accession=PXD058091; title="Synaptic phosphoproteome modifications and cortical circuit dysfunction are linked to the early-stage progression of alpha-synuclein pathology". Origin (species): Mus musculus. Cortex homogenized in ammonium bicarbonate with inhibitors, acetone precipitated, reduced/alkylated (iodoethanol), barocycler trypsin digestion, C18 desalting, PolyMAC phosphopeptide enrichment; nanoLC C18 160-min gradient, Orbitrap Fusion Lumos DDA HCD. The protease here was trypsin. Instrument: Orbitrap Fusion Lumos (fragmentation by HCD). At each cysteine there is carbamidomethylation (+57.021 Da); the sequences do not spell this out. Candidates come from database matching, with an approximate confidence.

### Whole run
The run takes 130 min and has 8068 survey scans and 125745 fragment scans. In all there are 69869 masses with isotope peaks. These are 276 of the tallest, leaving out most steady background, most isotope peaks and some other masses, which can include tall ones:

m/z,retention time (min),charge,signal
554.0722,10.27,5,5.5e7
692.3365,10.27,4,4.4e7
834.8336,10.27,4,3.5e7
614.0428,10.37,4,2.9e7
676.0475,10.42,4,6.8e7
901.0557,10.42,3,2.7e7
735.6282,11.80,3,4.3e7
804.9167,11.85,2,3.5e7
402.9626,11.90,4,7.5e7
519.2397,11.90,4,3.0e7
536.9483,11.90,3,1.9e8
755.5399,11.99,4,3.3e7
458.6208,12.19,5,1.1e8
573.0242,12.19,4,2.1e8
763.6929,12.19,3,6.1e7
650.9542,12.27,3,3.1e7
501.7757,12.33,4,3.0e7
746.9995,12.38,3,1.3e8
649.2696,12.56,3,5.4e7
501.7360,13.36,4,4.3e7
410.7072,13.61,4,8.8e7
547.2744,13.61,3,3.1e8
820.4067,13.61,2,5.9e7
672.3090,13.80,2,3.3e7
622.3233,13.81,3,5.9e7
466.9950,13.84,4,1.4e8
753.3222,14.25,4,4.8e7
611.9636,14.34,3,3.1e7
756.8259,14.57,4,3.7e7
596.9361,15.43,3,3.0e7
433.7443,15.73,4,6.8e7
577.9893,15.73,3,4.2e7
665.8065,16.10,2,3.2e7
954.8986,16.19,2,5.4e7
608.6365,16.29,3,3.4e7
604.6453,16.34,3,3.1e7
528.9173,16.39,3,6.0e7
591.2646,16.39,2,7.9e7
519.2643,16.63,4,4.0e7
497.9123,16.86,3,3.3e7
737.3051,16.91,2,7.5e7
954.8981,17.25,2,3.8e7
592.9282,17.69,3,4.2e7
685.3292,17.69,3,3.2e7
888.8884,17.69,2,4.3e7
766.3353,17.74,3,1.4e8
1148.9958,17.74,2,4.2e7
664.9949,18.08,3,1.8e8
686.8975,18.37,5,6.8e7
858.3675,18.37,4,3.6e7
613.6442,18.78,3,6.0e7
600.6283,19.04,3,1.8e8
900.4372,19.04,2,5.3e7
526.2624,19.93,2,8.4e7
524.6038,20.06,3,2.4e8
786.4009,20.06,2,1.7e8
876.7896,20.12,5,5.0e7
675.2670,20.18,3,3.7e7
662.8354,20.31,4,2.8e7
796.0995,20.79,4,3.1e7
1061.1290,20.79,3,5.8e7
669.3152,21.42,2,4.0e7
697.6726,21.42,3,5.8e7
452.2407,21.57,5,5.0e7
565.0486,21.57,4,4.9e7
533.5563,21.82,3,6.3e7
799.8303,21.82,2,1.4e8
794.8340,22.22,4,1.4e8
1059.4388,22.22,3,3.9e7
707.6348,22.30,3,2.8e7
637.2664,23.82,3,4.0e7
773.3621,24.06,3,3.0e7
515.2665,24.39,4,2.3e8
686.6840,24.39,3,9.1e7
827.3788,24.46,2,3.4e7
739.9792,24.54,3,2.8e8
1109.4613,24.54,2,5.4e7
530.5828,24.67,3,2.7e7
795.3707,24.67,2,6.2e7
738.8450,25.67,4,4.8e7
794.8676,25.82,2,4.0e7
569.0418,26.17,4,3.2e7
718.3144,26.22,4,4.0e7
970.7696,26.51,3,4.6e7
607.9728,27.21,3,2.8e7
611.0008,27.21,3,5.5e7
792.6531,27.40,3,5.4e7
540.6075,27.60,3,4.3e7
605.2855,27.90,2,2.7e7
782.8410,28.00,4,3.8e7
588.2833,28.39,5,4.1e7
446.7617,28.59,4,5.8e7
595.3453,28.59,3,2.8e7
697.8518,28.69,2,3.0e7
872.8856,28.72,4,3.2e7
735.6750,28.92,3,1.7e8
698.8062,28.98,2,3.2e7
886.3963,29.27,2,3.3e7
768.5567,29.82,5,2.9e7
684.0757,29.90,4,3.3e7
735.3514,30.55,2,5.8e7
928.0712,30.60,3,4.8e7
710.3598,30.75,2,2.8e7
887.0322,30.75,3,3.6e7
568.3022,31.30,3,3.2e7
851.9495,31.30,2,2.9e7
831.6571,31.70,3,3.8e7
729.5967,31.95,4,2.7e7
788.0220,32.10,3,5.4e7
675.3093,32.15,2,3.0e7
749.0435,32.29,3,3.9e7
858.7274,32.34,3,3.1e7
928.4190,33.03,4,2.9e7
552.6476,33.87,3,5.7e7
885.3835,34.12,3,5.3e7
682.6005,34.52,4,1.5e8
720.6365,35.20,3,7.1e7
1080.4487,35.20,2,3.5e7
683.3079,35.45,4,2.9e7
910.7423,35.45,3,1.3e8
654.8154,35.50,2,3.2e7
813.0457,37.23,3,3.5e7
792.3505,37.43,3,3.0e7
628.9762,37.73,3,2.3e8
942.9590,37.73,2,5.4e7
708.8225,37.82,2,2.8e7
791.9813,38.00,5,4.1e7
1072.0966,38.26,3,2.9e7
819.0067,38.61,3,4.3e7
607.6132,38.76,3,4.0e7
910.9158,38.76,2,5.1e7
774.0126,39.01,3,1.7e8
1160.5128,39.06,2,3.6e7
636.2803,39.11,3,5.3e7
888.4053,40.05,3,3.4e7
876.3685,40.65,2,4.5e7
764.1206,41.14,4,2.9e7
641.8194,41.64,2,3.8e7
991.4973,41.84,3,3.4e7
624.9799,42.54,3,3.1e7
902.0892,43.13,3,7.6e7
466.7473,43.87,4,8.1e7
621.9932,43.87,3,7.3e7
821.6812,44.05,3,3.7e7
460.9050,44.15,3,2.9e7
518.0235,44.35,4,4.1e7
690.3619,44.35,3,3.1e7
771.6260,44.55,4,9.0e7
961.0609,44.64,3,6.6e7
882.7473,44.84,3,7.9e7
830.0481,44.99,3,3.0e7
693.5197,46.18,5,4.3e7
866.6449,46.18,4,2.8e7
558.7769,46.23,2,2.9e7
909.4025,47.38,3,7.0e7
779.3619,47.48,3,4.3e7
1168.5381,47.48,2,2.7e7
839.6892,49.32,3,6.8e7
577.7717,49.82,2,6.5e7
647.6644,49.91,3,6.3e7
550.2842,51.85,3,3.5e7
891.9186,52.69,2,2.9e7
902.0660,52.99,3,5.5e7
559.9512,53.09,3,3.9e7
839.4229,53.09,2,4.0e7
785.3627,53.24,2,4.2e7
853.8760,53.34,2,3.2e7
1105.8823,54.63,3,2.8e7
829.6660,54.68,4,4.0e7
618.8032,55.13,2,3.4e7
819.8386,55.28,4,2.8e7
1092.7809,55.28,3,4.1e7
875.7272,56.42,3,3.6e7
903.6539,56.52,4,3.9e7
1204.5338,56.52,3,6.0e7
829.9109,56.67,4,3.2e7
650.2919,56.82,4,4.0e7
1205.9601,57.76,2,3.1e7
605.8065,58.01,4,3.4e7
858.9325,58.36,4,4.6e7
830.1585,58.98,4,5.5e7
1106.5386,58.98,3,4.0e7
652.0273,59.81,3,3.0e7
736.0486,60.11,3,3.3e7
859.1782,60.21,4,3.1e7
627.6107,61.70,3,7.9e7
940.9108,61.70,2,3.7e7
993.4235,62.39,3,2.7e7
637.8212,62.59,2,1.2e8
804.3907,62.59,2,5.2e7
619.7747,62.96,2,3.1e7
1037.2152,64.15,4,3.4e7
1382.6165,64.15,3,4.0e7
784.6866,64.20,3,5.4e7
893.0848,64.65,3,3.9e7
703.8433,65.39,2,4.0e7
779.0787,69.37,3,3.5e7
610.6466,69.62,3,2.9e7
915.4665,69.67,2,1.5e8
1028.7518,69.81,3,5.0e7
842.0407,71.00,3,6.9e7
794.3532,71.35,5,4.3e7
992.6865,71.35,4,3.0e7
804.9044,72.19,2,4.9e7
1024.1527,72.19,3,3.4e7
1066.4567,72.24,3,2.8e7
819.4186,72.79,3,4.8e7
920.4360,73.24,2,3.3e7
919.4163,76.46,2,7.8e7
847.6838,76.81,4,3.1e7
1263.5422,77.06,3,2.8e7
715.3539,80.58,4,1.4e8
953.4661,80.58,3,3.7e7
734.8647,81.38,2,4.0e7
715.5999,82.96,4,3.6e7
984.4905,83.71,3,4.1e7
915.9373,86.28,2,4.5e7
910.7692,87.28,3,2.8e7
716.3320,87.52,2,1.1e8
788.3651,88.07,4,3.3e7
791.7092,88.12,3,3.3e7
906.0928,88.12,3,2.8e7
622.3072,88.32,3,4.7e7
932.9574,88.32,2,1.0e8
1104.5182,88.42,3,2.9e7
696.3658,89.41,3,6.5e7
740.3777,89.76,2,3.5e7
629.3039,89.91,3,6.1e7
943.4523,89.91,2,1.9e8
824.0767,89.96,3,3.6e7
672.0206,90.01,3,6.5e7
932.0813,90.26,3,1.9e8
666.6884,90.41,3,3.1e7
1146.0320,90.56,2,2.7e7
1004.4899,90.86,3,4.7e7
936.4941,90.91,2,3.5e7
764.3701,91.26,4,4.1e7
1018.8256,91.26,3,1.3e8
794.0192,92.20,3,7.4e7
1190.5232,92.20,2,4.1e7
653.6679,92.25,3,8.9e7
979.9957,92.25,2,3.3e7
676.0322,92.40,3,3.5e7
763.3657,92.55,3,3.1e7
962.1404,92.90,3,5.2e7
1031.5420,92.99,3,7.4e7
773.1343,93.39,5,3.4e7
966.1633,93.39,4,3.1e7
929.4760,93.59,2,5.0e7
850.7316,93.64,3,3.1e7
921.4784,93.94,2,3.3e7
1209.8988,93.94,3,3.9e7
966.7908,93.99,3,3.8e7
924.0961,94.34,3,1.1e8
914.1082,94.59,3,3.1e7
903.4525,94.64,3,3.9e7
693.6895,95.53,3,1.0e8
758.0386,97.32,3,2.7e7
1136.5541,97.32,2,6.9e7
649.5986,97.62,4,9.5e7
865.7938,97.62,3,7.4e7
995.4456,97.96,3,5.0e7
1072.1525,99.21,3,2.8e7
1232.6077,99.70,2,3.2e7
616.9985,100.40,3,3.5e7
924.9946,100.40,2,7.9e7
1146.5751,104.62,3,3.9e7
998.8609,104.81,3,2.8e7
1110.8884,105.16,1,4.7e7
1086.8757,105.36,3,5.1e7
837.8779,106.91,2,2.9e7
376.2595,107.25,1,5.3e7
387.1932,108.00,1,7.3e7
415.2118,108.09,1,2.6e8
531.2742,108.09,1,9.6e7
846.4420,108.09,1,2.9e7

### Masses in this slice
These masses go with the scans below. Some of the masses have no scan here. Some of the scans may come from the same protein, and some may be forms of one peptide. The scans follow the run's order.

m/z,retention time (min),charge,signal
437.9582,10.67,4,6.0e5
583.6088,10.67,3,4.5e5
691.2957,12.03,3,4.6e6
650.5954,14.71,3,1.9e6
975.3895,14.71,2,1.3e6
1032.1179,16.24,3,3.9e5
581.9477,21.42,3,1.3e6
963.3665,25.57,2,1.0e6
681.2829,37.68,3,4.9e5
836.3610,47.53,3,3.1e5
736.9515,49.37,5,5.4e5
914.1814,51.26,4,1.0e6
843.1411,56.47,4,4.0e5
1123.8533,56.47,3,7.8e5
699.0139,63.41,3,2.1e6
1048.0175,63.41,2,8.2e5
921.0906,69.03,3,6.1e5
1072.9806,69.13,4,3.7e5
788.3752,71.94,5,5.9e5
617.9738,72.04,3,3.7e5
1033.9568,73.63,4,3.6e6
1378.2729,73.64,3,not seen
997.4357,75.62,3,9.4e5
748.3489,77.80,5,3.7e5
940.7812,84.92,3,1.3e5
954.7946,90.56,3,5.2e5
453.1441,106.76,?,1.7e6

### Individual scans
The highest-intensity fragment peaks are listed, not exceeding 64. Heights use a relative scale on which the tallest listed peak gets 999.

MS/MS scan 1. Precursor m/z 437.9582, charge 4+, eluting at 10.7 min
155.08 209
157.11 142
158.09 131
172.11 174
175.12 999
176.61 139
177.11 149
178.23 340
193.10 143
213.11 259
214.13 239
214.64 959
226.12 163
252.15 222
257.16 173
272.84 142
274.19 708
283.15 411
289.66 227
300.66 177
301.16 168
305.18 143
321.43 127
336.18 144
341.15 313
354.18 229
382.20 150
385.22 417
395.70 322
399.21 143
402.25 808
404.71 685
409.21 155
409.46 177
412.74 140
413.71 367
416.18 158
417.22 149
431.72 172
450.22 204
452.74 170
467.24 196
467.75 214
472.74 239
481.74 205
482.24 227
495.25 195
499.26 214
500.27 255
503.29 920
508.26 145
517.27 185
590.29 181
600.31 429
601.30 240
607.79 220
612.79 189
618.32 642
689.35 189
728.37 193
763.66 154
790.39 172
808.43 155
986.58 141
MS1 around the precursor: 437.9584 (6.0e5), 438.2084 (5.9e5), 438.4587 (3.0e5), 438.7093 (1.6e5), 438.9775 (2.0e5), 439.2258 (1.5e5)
What each peak is: 175.12: y1, 274.19: y2, 402.25: y3, 503.29: y4, 252.15: y4++, 618.32: y5, 689.35: y6, 472.74: y9++, 601.30: y11++, 416.18: b11+++, 157.11: y1-H2O, 158.09: y1-NH3, 257.16: y2-NH3, 385.22: y3-NH3, 600.31: y5-H2O, 300.66: y5-H2O++, 336.18: y6-H2O++, 728.37: y7-H2O, 450.22: b4-H3PO4, 289.66: b5-H3PO4++, 354.18: b6-H3PO4++, 404.71: b7-H3PO4++, 481.74: b9-H3PO4++, 517.27: b10-H3PO4++, 155.08: internal PG, 482.24: b9-H3PO4++ isotope
Putative IDs:
1. RS(ph)HSKETPGADTQVR - 0.55
2. RSHS(ph)KETPGADTQVR - 0.35
3. RSHSKET(ph)PGADTQVR - 0.10
Protein: Voltage-dependent N-type calcium channel subunit alpha-1B (Cacna1b, O55017)

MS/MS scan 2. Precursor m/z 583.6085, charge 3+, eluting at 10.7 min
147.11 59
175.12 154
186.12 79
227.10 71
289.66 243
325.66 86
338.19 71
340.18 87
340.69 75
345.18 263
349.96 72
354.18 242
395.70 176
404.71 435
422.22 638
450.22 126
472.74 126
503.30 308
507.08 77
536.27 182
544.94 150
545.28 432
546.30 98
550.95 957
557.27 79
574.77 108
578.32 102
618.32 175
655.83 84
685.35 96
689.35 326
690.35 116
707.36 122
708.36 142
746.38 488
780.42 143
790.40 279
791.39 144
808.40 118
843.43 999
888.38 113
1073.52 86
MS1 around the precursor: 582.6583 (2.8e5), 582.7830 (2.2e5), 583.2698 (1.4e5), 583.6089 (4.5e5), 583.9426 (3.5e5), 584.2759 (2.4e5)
What each peak is: 175.12: y1, 503.30: y4, 618.32: y5, 689.35: y6, 345.18: y6++, 746.38: y7, 843.43: y8, 422.22: y8++, 472.74: y9++, 1073.52: y10, 450.22: b4-H3PO4, 578.32: b5-H3PO4, 289.66: b5-H3PO4++, 707.36: b6-H3PO4, 354.18: b6-H3PO4++, 808.40: b7-H3PO4, 888.38: b7-H2O, 404.71: b7-H3PO4++, 574.77: b11-H3PO4++, 550.95: prec-H3PO4+++
Putative IDs:
1. RS(ph)HSKETPGADTQVR - 0.60
2. RSHS(ph)KETPGADTQVR - 0.40
Protein: Voltage-dependent N-type calcium channel subunit alpha-1B (Cacna1b, O55017)

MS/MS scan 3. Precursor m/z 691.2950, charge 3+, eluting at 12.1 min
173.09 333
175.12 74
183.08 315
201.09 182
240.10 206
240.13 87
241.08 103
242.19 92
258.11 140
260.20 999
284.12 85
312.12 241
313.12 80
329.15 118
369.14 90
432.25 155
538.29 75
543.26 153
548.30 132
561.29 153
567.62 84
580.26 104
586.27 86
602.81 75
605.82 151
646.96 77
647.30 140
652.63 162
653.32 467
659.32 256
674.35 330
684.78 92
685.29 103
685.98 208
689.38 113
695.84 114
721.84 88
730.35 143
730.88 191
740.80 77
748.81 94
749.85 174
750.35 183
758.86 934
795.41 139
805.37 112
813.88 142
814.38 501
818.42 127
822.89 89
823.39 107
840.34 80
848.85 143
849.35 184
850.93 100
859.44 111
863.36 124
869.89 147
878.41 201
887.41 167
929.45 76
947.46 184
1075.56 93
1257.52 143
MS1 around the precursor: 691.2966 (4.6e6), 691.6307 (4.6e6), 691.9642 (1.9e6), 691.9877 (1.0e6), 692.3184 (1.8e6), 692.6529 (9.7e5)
What each peak is: 260.20: y2, 432.25: y4, 561.29: y5, 689.38: y6, 818.42: y7, 947.46: y8, 1075.56: y9, 538.29: y9++, 602.81: y10++, 695.84: y12++, 201.09: b2, 242.19: y2-H2O, 929.45: y8-H2O, 730.35: y13-H3PO4++, 758.86: y14-H3PO4++, 822.89: y15-H3PO4++, 863.36: y15-NH3++, 887.41: y16-H3PO4++, 183.08: b2-H2O, 312.12: b3-H2O, 173.09: a2, 685.29: prec-H2O+++, 240.10: internal EQ-H2O, 258.11: internal EQ, 329.15: internal AEQ, 823.39: y15-H3PO4++ isotope
Putative IDs:
1. EAEQGS(ph)GEEKEEKEGDLK - 0.99
Protein: ATP-binding cassette sub-family F member 1 (Abcf1, Q6P542)

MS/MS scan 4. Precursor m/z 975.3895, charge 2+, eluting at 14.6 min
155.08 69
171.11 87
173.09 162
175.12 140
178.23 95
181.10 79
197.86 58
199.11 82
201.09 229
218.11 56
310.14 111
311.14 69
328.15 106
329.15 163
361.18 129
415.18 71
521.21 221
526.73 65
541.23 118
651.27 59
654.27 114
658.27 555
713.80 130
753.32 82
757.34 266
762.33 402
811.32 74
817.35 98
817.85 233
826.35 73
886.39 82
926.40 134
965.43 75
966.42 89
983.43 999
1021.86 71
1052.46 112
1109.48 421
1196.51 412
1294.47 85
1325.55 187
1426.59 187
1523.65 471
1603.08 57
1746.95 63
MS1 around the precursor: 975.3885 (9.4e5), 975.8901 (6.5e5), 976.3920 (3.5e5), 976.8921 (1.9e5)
What each peak is: 175.12: y1, 361.18: y3, 521.21: y4, 658.27: y5, 757.34: y6, 886.39: y7, 983.43: y8, 1294.47: y11, 811.32: y14++, 201.09: b2, 329.15: b3, 965.43: y8-H2O, 1052.46: y9-H3PO4, 526.73: y9-H3PO4++, 1109.48: y10-H3PO4, 1196.51: y11-H3PO4, 1325.55: y12-H3PO4, 1426.59: y13-H3PO4, 713.80: y13-H3PO4++, 1523.65: y14-H3PO4, 762.33: y14-H3PO4++, 826.35: y15-H3PO4++, 311.14: b3-H2O, 966.42: b10-H3PO4, 173.09: a2, 926.40: prec-H3PO4++, 171.11: internal PT-CO, 181.10: internal PT-H2O, 199.11: internal PT, 310.14: internal PTE-H2O, 328.15: internal PTE, 415.18: internal PTES
Putative IDs:
1. AEQPTESGS(ph)PEVHCGER - 0.99
Protein: Tyrosine-protein kinase receptor TYRO3 (Tyro3, P55144)

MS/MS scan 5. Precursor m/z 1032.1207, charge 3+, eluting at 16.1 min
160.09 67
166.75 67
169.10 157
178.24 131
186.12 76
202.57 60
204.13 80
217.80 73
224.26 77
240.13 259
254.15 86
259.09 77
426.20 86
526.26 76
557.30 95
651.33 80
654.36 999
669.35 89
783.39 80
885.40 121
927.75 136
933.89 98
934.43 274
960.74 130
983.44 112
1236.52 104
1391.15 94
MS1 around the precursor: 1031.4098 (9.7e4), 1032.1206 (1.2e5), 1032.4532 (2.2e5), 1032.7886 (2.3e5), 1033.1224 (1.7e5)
What each peak is: 204.13: y2, 557.30: y5, 654.36: y6, 783.39: y7, 186.12: y2-H2O, 1236.52: y22-NH3++, 1391.15: y26-H2O++, 240.13: internal PAA, 426.20: internal PAAAD
Putative IDs:
1. S(ph)KPAAADSEGEEEEEDTAKEKEPPQQGK - 0.25
2. SKPAAADS(ph)EGEEEEEDTAKEKEPPQQGK - 0.20
3. SKPAAADSEGEEEEEDT(ph)AKEKEPPQQGK - 0.15
Protein: ATP-binding cassette sub-family F member 1 (Abcf1, Q6P542), if the peptide is right

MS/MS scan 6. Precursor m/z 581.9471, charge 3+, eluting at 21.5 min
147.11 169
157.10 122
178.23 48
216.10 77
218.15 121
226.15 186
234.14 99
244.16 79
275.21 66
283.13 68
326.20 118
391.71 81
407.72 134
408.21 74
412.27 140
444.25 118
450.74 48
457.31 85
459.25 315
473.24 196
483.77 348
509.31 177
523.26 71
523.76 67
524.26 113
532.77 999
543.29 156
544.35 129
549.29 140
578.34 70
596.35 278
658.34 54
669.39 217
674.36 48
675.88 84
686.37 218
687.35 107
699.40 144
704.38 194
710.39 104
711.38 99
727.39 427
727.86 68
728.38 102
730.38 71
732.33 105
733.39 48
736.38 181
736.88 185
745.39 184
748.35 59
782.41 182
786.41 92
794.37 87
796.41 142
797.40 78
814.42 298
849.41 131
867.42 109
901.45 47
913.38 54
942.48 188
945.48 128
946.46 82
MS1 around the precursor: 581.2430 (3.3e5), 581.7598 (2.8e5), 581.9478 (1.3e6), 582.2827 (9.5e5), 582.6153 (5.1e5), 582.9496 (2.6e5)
What each peak is: 147.11: y1, 275.21: y2, 794.37: y13++, 157.10: b2, 412.27: b4, 596.35: b6, 727.39: b7, 814.42: b8, 407.72: b8++, 942.48: b9, 457.31: y4-H3PO4, 544.35: y5-H3PO4, 704.38: y6-H3PO4, 913.38: y7-NH3, 745.39: y13-H3PO4++, 578.34: b6-H2O, 796.41: b8-H2O, 797.40: b8-NH3, 699.40: a7, 549.29: prec-H3PO4+++
Putative IDs:
1. GVVRPSMSQCSS(ph)LKK - 0.80
2. GVVRPSMSQCS(ph)SLKK - 0.20
Protein: IQ motif and SEC7 domain-containing protein 1 (Iqsec1, Q8R0S2)

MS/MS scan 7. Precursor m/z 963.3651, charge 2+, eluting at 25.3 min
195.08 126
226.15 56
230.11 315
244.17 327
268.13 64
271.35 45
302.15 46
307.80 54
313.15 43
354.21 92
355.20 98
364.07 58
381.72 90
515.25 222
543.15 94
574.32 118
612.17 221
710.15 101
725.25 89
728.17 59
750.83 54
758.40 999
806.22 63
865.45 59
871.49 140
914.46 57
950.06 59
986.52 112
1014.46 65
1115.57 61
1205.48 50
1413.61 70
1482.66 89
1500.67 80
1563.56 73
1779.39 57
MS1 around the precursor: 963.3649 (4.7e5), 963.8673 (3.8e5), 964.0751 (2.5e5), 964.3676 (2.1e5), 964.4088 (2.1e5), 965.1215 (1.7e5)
What each peak is: 244.17: y2, 574.32: y5, 758.40: y7, 871.49: y8, 986.52: y9, 230.11: b2, 226.15: y2-H2O, 354.21: y3-H2O, 355.20: y3-NH3, 515.25: internal PSTTQ
Putative IDs:
1. TQS(ph)S(ph)SCEDLPSTTQPK - 0.35
2. TQSS(ph)S(ph)CEDLPSTTQPK - 0.30
3. TQS(ph)SS(ph)CEDLPSTTQPK - 0.25
Protein: Isoform 3 of Peripheral plasma membrane protein CASK (Cask, O70589-3)

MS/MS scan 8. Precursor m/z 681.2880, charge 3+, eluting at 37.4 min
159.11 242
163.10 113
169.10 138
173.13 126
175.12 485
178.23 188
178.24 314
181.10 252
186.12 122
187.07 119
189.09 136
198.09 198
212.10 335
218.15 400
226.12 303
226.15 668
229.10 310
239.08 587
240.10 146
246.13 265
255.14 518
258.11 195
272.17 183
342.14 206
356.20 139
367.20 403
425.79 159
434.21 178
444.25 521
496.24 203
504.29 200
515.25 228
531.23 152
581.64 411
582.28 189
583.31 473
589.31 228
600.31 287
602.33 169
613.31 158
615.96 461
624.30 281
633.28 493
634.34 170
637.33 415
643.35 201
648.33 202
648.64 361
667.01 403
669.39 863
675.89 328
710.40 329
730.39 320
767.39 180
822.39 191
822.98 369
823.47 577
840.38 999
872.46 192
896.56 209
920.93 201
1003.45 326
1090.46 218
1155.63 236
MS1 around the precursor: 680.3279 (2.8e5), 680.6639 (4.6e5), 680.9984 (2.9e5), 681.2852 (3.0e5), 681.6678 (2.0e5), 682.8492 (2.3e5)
What each peak is: 367.20: y3, 496.24: y4, 624.30: y5, 840.38: y7, 1003.45: y8, 1090.46: y9, 186.12: y2-H2O, 342.14: b4-H2O, 648.64: prec-H3PO4+++
Putative IDs:
1. GSSQPNLS(ph)TSYSEQEYGK - 0.30
2. GSS(ph)QPNLSTSYSEQEYGK - 0.25
3. GS(ph)SQPNLSTSYSEQEYGK - 0.15
4. GSSQPNLST(ph)SYSEQEYGK - 0.05
Protein: MKIAA1065 protein (Epn2, Q69ZS5)

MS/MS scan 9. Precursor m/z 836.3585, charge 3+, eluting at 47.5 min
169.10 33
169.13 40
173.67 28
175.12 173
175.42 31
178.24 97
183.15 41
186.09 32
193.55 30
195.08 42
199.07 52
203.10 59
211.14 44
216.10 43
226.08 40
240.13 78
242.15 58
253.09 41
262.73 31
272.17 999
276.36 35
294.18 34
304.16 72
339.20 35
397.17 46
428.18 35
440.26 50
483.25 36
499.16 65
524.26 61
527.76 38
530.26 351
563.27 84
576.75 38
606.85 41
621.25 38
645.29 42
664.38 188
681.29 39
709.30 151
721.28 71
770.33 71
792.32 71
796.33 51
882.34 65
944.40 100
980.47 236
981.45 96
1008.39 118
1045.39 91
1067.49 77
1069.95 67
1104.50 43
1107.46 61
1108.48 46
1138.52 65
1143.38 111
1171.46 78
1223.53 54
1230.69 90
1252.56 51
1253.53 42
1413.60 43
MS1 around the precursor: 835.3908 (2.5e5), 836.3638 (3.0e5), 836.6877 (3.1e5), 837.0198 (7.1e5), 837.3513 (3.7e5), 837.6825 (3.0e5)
What each peak is: 175.12: y1, 304.16: y2, 530.26: y4, 645.29: y5, 792.32: y6, 1008.39: y8, 1171.46: y9, 242.15: b2, 576.75: b9++, 1223.53: b10, 1107.46: y9-CH4SO, 527.76: b9-H3PO4++, 563.27: b10-H3PO4++
Putative IDs:
1. LQNLRAS(ph)CEALYSEM(ox)DPEER - 0.99
Protein: Voltage-dependent N-type calcium channel subunit alpha-1B (Cacna1b, O55017)

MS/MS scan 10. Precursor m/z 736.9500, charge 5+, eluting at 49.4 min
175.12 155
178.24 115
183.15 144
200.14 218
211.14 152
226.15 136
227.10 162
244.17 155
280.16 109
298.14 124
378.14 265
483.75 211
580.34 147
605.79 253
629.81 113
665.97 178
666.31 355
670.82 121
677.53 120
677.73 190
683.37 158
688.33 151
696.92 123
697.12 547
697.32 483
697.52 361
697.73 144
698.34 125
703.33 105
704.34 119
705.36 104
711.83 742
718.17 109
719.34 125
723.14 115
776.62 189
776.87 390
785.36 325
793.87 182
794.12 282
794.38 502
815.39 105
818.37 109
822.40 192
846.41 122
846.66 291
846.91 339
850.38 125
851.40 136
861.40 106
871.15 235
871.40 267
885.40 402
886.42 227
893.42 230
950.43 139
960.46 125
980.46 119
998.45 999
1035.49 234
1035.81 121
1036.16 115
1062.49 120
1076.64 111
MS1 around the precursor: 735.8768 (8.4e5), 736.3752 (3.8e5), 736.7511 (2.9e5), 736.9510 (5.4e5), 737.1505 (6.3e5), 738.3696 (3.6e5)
What each peak is: 175.12: y1, 483.75: y7++, 605.79: y9++, 711.83: y11++, 785.36: y12++, 885.40: y14++, 998.45: y16++, 665.97: y16+++, 818.37: y20+++, 893.42: y22+++, 696.92: y29^5, 200.14: b2, 704.34: b19+++, 280.16: b3-NH3, 298.14: internal PEA, 378.14: internal PLS(ph), 666.31: y16+++ isotope, 697.12: y29^5 isotope, 697.32: y29^5 2nd isotope, 697.52: y29^5 3rd isotope
Putative IDs:
1. AKPLS(ph)PEAQPKEEAKPEAEFPDEDEETRLYR as its M+1 isotope - 0.90
Protein: RNA-binding protein 33 (Rbm33, Q9CXK9)

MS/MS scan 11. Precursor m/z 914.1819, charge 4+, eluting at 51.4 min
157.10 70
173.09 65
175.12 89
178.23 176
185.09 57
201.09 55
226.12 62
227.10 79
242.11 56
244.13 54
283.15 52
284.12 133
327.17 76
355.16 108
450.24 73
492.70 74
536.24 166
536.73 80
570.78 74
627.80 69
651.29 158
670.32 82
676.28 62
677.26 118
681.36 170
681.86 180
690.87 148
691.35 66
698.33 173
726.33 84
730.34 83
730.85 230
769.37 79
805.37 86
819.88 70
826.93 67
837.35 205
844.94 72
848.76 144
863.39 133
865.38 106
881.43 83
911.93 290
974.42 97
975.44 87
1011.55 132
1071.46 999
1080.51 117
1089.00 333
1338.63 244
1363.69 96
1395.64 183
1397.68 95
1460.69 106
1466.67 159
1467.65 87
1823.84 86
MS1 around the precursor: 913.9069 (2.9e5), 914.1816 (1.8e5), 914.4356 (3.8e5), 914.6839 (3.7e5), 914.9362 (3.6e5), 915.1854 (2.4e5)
What each peak is: 175.12: y1, 651.29: y6, 837.35: y8, 974.42: y9, 1071.46: y10, 536.24: y10++, 1338.63: y13, 1395.64: y14, 698.33: y14++, 1466.67: y15, 769.37: y16++, 819.88: y17++, 863.39: y18++, 911.93: y19++, 1089.00: y23++, 726.33: y23+++, 355.16: b9+++, 1080.51: y23-NH3++, 676.28: b5-H2O, 677.26: b5-NH3, 805.37: b6-NH3, 1460.69: b13-NH3, 730.34: b13-H2O++, 730.85: b13-NH3++, 157.10: internal PS-CO, 173.09: internal TA, 185.09: internal PS, 226.12: internal GAP, 227.10: internal PE, 242.11: internal GPS, 244.13: internal TAA, 284.12: internal PEG
Putative IDs:
1. QRS(ph)LEKGPSLSVDPEGAPSTAAGPGLPHGEGSTACR - 0.80
Protein: Voltage-dependent N-type calcium channel subunit alpha-1B (Cacna1b, O55017), if the peptide is right

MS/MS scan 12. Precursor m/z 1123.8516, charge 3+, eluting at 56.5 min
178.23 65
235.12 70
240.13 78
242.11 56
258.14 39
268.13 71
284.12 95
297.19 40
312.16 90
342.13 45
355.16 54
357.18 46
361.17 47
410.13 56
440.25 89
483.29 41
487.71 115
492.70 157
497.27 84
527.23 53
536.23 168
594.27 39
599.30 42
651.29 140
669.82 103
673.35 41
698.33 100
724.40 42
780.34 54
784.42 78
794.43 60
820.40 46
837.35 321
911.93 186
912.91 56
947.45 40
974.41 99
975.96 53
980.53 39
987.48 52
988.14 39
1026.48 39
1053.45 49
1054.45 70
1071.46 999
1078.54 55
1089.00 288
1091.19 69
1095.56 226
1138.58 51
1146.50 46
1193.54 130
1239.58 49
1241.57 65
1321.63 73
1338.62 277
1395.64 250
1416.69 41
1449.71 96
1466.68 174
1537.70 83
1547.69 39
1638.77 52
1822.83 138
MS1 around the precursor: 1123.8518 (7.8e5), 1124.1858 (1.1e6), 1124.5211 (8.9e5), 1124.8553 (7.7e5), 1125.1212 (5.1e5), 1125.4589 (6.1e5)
What each peak is: 594.27: y5, 651.29: y6, 780.34: y7, 837.35: y8, 974.41: y9, 487.71: y9++, 1071.46: y10, 536.23: y10++, 1241.57: y12, 1338.62: y13, 669.82: y13++, 1395.64: y14, 698.33: y14++, 1466.68: y15, 1537.70: y16, 1638.77: y17, 1822.83: y19, 911.93: y19++, 947.45: y20++, 975.96: y21++, 1089.00: y23++, 1239.58: y26++, 987.48: y31+++, 410.13: b3, 1193.54: b11, 1547.69: b15, 1053.45: y10-H2O, 1054.45: y10-NH3, 527.23: y10-H2O++, 312.16: b3-H3PO4, 440.25: b4-H3PO4, 497.27: b5-H3PO4, 980.53: b10-H3PO4, 1095.56: b11-H3PO4, 1449.71: b15-H3PO4, 1091.19: prec-H3PO4+++, 235.12: internal PH, 240.13: internal EK-H2O, 242.11: internal GPS, 258.14: internal EK, 284.12: internal PEG, 342.13: internal DPE, 355.16: internal PEGA, 357.18: internal APST, 599.30: internal PSLSVD
Putative IDs:
1. S(ph)LEKGPSLSVDPEGAPSTAAGPGLPHGEGSTACR - 0.95
Protein: Voltage-dependent N-type calcium channel subunit alpha-1B (Cacna1b, O55017)

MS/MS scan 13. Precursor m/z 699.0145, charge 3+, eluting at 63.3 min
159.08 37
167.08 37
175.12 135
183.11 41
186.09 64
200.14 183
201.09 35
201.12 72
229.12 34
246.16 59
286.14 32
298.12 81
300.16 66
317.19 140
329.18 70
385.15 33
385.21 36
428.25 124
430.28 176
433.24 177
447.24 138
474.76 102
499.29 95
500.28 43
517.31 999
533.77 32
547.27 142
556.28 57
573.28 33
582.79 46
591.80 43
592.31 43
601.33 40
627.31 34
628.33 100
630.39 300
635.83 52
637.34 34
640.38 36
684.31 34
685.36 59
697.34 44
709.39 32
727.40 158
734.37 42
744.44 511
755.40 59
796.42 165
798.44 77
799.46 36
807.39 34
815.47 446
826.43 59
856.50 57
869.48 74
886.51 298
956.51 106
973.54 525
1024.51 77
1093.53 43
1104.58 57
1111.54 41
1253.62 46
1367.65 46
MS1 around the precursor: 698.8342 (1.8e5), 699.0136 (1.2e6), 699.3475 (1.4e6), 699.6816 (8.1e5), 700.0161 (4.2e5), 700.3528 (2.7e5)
What each peak is: 175.12: y1, 246.16: y2, 317.19: y3, 430.28: y4, 517.31: y5, 630.39: y6, 744.44: y7, 815.47: y8, 886.51: y9, 973.54: y10, 1104.58: y11, 601.33: y12++, 200.14: b2, 329.18: b3, 428.25: b4, 499.29: b5, 628.33: b6, 727.40: b7, 500.28: y5-NH3, 798.44: y8-NH3, 869.48: y9-NH3, 956.51: y10-NH3, 635.83: y13-H3PO4++, 685.36: y14-H3PO4++, 183.11: b2-NH3, 709.39: b7-H2O, 796.42: b8-H3PO4, 447.24: b9-H3PO4++, 1024.51: b10-H3PO4, 1111.54: b11-H3PO4, 556.28: b11-H3PO4++, 591.80: b12-H3PO4++, 1253.62: b13-H3PO4, 627.31: b13-H3PO4++, 1367.65: b14-H3PO4, 159.08: internal SA, 186.09: internal AN, 201.09: internal AE, 201.12: internal IS
Putative IDs:
1. AKEVAEVS(ph)PMSAANISIAAR - 0.99
Protein: Voltage-dependent N-type calcium channel subunit alpha-1B (Cacna1b, O55017)

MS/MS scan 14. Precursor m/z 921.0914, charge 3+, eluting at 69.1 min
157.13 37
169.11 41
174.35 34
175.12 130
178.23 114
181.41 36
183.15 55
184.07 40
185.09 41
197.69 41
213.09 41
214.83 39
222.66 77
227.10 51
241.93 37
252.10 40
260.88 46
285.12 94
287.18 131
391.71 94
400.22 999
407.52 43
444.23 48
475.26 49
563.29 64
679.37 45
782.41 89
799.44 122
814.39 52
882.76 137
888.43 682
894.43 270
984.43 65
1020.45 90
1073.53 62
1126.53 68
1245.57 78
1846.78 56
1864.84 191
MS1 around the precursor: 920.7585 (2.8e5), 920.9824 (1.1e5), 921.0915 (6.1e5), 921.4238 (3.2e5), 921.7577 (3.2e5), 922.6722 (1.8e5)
What each peak is: 175.12: y1, 222.66: y3++, 287.18: y4++, 799.44: y6, 400.22: y6++, 1846.78: b15, 782.41: y6-NH3, 391.71: y6-NH3++, 1126.53: b10-NH3, 185.09: internal DP-CO, 213.09: internal DP, 227.10: internal PE
Putative IDs:
1. LQNLRASCEALYS(ph)EMDPEERLR as its M+1 isotope - 0.30
2. LQNLRAS(ph)CEALYSEMDPEERLR as its M+1 isotope - 0.15
3. LQNLRASCEALY(ph)SEMDPEERLR as its M+1 isotope - 0.10
Protein: Voltage-dependent N-type calcium channel subunit alpha-1B (Cacna1b, O55017), if the peptide is right

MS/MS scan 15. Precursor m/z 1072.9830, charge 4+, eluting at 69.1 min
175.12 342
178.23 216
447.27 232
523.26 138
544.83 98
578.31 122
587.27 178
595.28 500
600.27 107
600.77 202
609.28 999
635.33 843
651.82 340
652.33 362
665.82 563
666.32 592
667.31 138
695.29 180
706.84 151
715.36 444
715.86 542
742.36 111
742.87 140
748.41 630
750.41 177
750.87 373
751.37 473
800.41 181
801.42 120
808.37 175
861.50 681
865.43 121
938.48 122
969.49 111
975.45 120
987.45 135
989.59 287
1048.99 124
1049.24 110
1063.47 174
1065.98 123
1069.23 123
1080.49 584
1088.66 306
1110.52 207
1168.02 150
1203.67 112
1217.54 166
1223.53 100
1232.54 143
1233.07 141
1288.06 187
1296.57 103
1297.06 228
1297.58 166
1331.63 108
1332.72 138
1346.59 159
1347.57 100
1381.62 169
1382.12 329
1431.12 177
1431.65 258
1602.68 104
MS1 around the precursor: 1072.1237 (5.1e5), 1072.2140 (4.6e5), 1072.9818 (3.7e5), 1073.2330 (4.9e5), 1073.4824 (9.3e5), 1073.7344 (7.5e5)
What each peak is: 175.12: y1, 447.27: y4, 578.31: y5, 635.33: y6, 748.41: y7, 861.50: y8, 989.59: y9, 1088.66: y10, 544.83: y10++, 1203.67: y11, 1332.72: y12, 975.45: y17++, 695.29: b7, 808.37: b8, 1080.49: b11, 1217.54: b12, 609.28: b12++, 665.82: b13++, 715.36: b14++, 750.87: b15++, 800.41: b16++, 1296.57: y23-H3PO4++, 1381.62: y25-H3PO4++, 1063.47: b11-NH3, 600.27: b12-H2O++, 600.77: b12-NH3++, 706.84: b14-NH3++, 742.36: b15-NH3++, 666.32: b13++ isotope, 715.86: b14++ isotope, 742.87: b15-NH3++ isotope, 751.37: b15++ isotope, 1382.12: y25-H3PO4++ isotope
Putative IDs:
1. CGSGPVHISGQHLVAVEEDAES(ph)EDEDEEDVKLLGMSGKR - 0.99
Protein: Nucleophosmin (Npm1, Q61937)

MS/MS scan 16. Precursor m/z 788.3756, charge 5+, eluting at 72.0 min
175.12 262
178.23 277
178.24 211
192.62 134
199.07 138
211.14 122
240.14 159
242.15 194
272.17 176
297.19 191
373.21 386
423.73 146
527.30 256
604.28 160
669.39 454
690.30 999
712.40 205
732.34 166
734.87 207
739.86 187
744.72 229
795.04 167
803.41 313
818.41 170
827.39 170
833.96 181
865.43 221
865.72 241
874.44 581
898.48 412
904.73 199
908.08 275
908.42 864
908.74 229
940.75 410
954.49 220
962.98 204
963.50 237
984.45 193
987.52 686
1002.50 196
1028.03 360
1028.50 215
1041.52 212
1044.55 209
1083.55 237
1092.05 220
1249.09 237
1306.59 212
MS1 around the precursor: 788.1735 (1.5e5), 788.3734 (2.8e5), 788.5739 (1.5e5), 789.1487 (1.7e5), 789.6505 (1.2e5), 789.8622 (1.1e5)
What each peak is: 373.21: y3, 669.39: y6, 833.96: y14++, 898.48: y15++, 962.98: y16++, 1092.05: y18++, 527.30: b6, 803.41: b8, 874.44: b9, 987.52: b10, 242.15: y4-H2O++, 954.49: y16-NH3++, 1083.55: y18-NH3++, 240.14: b3-NH3, 297.19: internal KPA
Putative IDs:
1. AKGGNVFEALIQDDS(ph)EEEEEEEENRVLKPAKPEK as its M+1 isotope - 0.85
Protein: ATP-binding cassette sub-family F member 1 (Abcf1, Q6P542)

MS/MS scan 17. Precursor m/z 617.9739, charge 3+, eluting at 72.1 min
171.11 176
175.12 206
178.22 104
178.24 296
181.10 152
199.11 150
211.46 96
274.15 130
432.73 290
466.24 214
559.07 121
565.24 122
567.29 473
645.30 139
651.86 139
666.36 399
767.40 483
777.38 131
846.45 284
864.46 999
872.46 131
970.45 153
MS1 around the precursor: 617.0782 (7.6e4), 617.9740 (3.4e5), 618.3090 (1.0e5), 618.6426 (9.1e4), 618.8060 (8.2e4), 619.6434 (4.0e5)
What each peak is: 175.12: y1, 466.24: y3, 567.29: y4, 666.36: y5, 767.40: y6, 864.46: y7, 432.73: y7++, 846.45: y7-H2O, 970.45: b8-H2O, 171.11: internal TP-CO, 181.10: internal TP-H2O, 199.11: internal TP
Putative IDs:
1. KVPS(ph)FTFTPTVTYQR - 0.40
2. KVPSFT(ph)FTPTVTYQR - 0.25
3. KVPSFTFT(ph)PTVTYQR - 0.20
Protein: Roundabout homolog 1 (Robo1, O89026)

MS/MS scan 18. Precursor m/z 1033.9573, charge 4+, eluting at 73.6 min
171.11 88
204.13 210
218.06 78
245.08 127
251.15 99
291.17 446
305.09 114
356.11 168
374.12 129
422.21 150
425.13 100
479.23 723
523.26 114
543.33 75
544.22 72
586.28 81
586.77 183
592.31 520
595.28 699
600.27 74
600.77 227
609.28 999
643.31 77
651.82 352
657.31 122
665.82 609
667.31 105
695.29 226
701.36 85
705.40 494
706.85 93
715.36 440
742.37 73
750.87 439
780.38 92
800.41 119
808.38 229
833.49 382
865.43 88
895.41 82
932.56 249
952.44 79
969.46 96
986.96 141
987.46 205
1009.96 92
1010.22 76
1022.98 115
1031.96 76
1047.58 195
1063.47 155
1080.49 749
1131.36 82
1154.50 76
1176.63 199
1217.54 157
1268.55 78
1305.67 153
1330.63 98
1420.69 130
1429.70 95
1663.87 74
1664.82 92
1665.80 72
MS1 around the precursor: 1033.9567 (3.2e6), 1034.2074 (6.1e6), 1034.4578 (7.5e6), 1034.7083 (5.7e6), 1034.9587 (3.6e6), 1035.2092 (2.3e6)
Against scan 15, the neutral mass is about 156.10 Da lighter. Shared peaks include that scan's b8, b11, b12, b12++, b13++, b14++, b15++ and b16++. Shifted by that mass: that scan's y4 to 291.17 (y3 here), y5 to 422.21 (y4 here), y6 to 479.23 (y5 here), y7 to 592.31 (y6 here), y8 to 705.40 (y7 here).
What each peak is: 204.13: y2, 291.17: y3, 422.21: y4, 479.23: y5, 592.31: y6, 705.40: y7, 833.49: y8, 932.56: y9, 1047.58: y10, 1176.63: y11, 1305.67: y12, 1420.69: y13, 218.06: b2, 305.09: b3, 695.29: b7, 808.38: b8, 895.41: b9, 952.44: b10, 1080.49: b11, 1217.54: b12, 609.28: b12++, 1330.63: b13, 665.82: b13++, 1429.70: b14, 715.36: b14++, 750.87: b15++, 800.41: b16++, 986.96: b19++, 1031.96: y19-H3PO4++, 1063.47: b11-NH3, 600.27: b12-H2O++, 600.77: b12-NH3++, 657.31: b13-NH3++, 706.85: b14-NH3++, 742.37: b15-NH3++, 780.38: a8, 171.11: internal VA, 245.08: internal ED, 251.15: internal HI, 356.11: internal EED-H2O, 374.12: internal EED, 987.46: b19++ isotope
Putative IDs:
1. CGSGPVHISGQHLVAVEEDAES(ph)EDEDEEDVKLLGMSGK - 0.99
Protein: Nucleophosmin (Npm1, Q61937)

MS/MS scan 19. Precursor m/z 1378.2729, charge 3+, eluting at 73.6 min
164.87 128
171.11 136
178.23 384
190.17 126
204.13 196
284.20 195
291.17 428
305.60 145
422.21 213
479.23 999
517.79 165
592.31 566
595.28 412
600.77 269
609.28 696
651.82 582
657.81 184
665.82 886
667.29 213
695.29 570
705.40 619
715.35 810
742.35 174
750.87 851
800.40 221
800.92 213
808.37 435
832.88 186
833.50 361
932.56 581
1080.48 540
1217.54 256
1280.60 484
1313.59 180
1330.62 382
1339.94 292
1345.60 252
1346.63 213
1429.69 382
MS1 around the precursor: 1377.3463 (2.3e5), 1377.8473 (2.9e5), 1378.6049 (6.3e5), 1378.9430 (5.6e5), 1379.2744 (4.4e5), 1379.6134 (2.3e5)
Same neutral mass as scan 18, at another charge and at about the same time. Recurring here: scan 18's y2, y3, y4, y5, y6, y7, y8 and y9.
What each peak is: 204.13: y2, 291.17: y3, 422.21: y4, 479.23: y5, 592.31: y6, 705.40: y7, 833.50: y8, 932.56: y9, 832.88: y15++, 695.29: b7, 808.37: b8, 1080.48: b11, 1217.54: b12, 609.28: b12++, 1330.62: b13, 665.82: b13++, 1429.69: b14, 715.35: b14++, 750.87: b15++, 800.40: b16++, 600.77: b12-NH3++, 1313.59: b13-NH3, 742.35: b15-NH3++, 667.29: a7, 1345.60: prec-H3PO4+++, 171.11: internal VA, 284.20: internal LVA
Putative IDs:
1. CGSGPVHISGQHLVAVEEDAES(ph)EDEDEEDVKLLGMSGK - 0.90
Protein: Nucleophosmin (Npm1, Q61937)

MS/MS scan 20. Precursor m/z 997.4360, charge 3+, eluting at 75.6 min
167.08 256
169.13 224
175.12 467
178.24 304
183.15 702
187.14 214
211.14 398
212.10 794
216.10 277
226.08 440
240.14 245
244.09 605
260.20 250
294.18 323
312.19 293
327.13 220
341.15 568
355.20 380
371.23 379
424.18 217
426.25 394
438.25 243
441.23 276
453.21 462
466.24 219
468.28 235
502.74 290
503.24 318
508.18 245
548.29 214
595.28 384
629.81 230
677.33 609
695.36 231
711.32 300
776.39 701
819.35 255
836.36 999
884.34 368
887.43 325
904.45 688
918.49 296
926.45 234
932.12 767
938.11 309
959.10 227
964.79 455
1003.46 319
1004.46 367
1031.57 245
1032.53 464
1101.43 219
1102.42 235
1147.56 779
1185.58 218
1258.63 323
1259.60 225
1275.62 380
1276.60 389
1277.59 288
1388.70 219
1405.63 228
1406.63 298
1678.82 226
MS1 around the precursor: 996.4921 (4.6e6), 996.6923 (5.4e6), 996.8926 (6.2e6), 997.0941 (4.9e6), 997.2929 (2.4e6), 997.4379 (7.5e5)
What each peak is: 175.12: y1, 548.29: y4, 677.33: y5, 776.39: y6, 904.45: y7, 1147.56: y9, 1275.62: y10, 1388.70: y11, 887.43: y7-NH3, 1258.63: y10-NH3, 629.81: y10-NH3++, 426.25: b4-H3PO4, 1101.43: b9-H3PO4
Putative IDs:
1. SRS(ph)LSESY(ph)ELSSDLQDKQVEMLER as its M+1 isotope - 0.20
2. SRS(ph)LSES(ph)YELSSDLQDKQVEMLER as its M+1 isotope - 0.15
3. SRS(ph)LS(ph)ESYELSSDLQDKQVEMLER as its M+1 isotope - 0.15
4. S(ph)RSLSESY(ph)ELSSDLQDKQVEMLER as its M+1 isotope - 0.05
Protein: IQ motif and SEC7 domain-containing protein 1 (Iqsec1, Q8R0S2), if the peptide is right

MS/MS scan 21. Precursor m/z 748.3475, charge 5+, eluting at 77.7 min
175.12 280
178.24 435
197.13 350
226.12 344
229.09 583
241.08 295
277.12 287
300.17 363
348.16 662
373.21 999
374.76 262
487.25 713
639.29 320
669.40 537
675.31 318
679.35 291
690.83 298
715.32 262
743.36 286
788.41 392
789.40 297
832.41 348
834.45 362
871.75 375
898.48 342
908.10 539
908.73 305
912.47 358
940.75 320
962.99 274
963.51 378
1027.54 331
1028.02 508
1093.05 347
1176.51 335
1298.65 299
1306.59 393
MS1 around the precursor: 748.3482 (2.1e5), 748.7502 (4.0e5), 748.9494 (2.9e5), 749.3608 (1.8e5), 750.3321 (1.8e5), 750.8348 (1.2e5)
What each peak is: 373.21: y3, 669.40: y6, 898.48: y15++, 962.99: y16++, 1027.54: y17++, 229.09: b3, 675.31: b7, 348.16: internal FEA
Putative IDs:
1. GGNVFEALIQDDS(ph)EEEEEEEENRVLKPAKPEK - 0.60
Protein: ATP-binding cassette sub-family F member 1 (Abcf1, Q6P542), if the peptide is right

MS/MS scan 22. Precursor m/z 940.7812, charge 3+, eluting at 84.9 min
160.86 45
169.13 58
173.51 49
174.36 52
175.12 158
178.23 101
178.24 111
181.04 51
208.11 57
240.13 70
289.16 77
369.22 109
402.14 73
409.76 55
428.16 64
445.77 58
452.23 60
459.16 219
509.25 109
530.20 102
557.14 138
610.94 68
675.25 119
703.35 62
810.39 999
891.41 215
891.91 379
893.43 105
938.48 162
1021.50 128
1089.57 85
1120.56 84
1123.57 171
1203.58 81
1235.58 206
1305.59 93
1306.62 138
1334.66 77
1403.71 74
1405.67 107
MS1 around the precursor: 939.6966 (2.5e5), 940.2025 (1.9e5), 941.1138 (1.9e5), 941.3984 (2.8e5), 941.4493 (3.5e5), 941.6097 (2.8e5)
What each peak is: 175.12: y1, 893.43: y7, 1021.50: y8, 1120.56: y9, 1235.58: y10, 1334.66: y11, 1405.67: y12, 703.35: y12++, 675.25: b6, 1203.58: b13-H3PO4, 891.41: b18-NH3++, 891.91: b18-NH3++ isotope
Putative IDs:
1. GHS(ph)AEIPVGQSGTLAVDVQMQNMTLR as its M+1 isotope - 0.85
Protein: Voltage-dependent N-type calcium channel subunit alpha-1B (Cacna1b, O55017)

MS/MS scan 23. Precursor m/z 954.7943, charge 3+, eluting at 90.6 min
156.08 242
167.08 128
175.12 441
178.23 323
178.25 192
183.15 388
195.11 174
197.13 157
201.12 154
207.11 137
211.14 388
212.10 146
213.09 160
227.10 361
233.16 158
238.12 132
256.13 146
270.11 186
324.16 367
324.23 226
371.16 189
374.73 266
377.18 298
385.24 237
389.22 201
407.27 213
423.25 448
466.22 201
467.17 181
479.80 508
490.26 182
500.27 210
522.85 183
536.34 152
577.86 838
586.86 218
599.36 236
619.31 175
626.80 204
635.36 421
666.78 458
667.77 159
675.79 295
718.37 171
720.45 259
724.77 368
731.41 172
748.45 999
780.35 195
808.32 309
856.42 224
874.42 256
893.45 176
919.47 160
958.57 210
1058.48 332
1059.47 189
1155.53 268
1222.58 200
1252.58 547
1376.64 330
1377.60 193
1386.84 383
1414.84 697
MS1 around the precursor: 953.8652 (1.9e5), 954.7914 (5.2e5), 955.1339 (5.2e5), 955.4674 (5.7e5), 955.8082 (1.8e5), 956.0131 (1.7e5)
What each peak is: 175.12: y1, 377.18: y3, 490.26: y4, 619.31: y5, 718.37: y6, 724.77: y12++, 635.36: b5, 748.45: b6, 374.73: b6++, 423.25: b7++, 958.57: b8, 479.80: b8++, 536.34: b9++, 586.86: b10++, 1414.84: b12, 874.42: y8-H3PO4, 675.79: y12-H3PO4++, 577.86: b10-H2O++, 720.45: a6, 1386.84: a12, 183.15: internal LP-CO, 195.11: internal PP, 201.12: internal LS, 211.14: internal LP, 227.10: internal EP, 324.16: internal EPP, 324.23: internal LPL
Putative IDs:
1. LRVEHLPLLTIEPPS(ph)DSS(ph)VELSDR - 0.50
2. LRVEHLPLLTIEPPS(ph)DS(ph)SVELSDR - 0.45
Protein: IQ motif and SEC7 domain-containing protein 1 (Iqsec1, Q8R0S2)

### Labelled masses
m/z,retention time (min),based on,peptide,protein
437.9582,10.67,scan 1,RS(ph)HSKETPGADTQVR (site uncertain),Cacna1b
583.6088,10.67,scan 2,RS(ph)HSKETPGADTQVR (site uncertain),Cacna1b
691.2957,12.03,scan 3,EAEQGS(ph)GEEKEEKEGDLK,Abcf1
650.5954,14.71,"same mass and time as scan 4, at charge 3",AEQPTESGS(ph)PEVHCGER,Tyro3
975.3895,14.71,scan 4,AEQPTESGS(ph)PEVHCGER,Tyro3
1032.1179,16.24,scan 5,S(ph)KPAAADSEGEEEEEDTAKEKEPPQQGK (only a guess),"Abcf1, if the peptide is right"
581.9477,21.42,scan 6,GVVRPSMSQCSS(ph)LKK (site uncertain),Iqsec1
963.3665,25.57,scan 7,TQS(ph)S(ph)SCEDLPSTTQPK (site uncertain),Cask
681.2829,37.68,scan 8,GSSQPNLS(ph)TSYSEQEYGK (site uncertain),Epn2
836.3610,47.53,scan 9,LQNLRAS(ph)CEALYSEM(ox)DPEER,Cacna1b
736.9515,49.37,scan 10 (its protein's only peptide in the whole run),AKPLS(ph)PEAQPKEEAKPEAEFPDEDEETRLYR as its M+1 isotope,Rbm33 (rests on one peptide)
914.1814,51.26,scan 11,QRS(ph)LEKGPSLSVDPEGAPSTAAGPGLPHGEGSTACR (uncertain),"Cacna1b, if the peptide is right"
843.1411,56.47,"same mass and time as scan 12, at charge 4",S(ph)LEKGPSLSVDPEGAPSTAAGPGLPHGEGSTACR,Cacna1b
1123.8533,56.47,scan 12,S(ph)LEKGPSLSVDPEGAPSTAAGPGLPHGEGSTACR,Cacna1b
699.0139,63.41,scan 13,AKEVAEVS(ph)PMSAANISIAAR,Cacna1b
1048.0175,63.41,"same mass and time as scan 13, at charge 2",AKEVAEVS(ph)PMSAANISIAAR,Cacna1b
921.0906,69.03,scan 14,LQNLRASCEALYS(ph)EMDPEERLR as its M+1 isotope (only a guess),"Cacna1b, if the peptide is right"
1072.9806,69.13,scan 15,CGSGPVHISGQHLVAVEEDAES(ph)EDEDEEDVKLLGMSGKR,Npm1
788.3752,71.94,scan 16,AKGGNVFEALIQDDS(ph)EEEEEEEENRVLKPAKPEK as its M+1 isotope,Abcf1
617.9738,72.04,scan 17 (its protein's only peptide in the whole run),KVPS(ph)FTFTPTVTYQR (site uncertain),Robo1 (rests on one peptide)
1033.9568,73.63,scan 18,CGSGPVHISGQHLVAVEEDAES(ph)EDEDEEDVKLLGMSGK,Npm1
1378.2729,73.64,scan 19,CGSGPVHISGQHLVAVEEDAES(ph)EDEDEEDVKLLGMSGK,Npm1
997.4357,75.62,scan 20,SRS(ph)LSESY(ph)ELSSDLQDKQVEMLER as its M+1 isotope (only a guess),"Iqsec1, if the peptide is right"
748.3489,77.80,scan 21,GGNVFEALIQDDS(ph)EEEEEEEENRVLKPAKPEK (uncertain),"Abcf1, if the peptide is right"
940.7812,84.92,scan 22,GHS(ph)AEIPVGQSGTLAVDVQMQNMTLR as its M+1 isotope,Cacna1b
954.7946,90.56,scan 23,LRVEHLPLLTIEPPS(ph)DSS(ph)VELSDR (site uncertain),Iqsec1
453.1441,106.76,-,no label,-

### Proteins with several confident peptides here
- Scans 1, 2, 9, 12, 13 and 22: 5 peptides of Voltage-dependent N-type calcium channel subunit alpha-1B (Cacna1b, O55017). These scans cover residues 738-757, 777-796, 889-903, 1949-1974 and 2056-2089 of its 2327 residues. Scans 11 and 14 may belong here too.
- Scans 3 and 16: 2 peptides of ATP-binding cassette sub-family F member 1 (Abcf1, Q6P542). These scans cover residues 124-157 and 220-237 of its 837 residues. Scans 5 and 21 may belong here too.
- Scans 6 and 23: 2 peptides of IQ motif and SEC7 domain-containing protein 1 (Iqsec1, Q8R0S2). These scans cover residues 370-393 and 879-893 of its 961 residues. Scan 20 may belong here too.
- Scans 15, 18 and 19: 2 peptides of Nucleophosmin (Npm1, Q61937). These scans cover residues 104-142 of its 292 residues.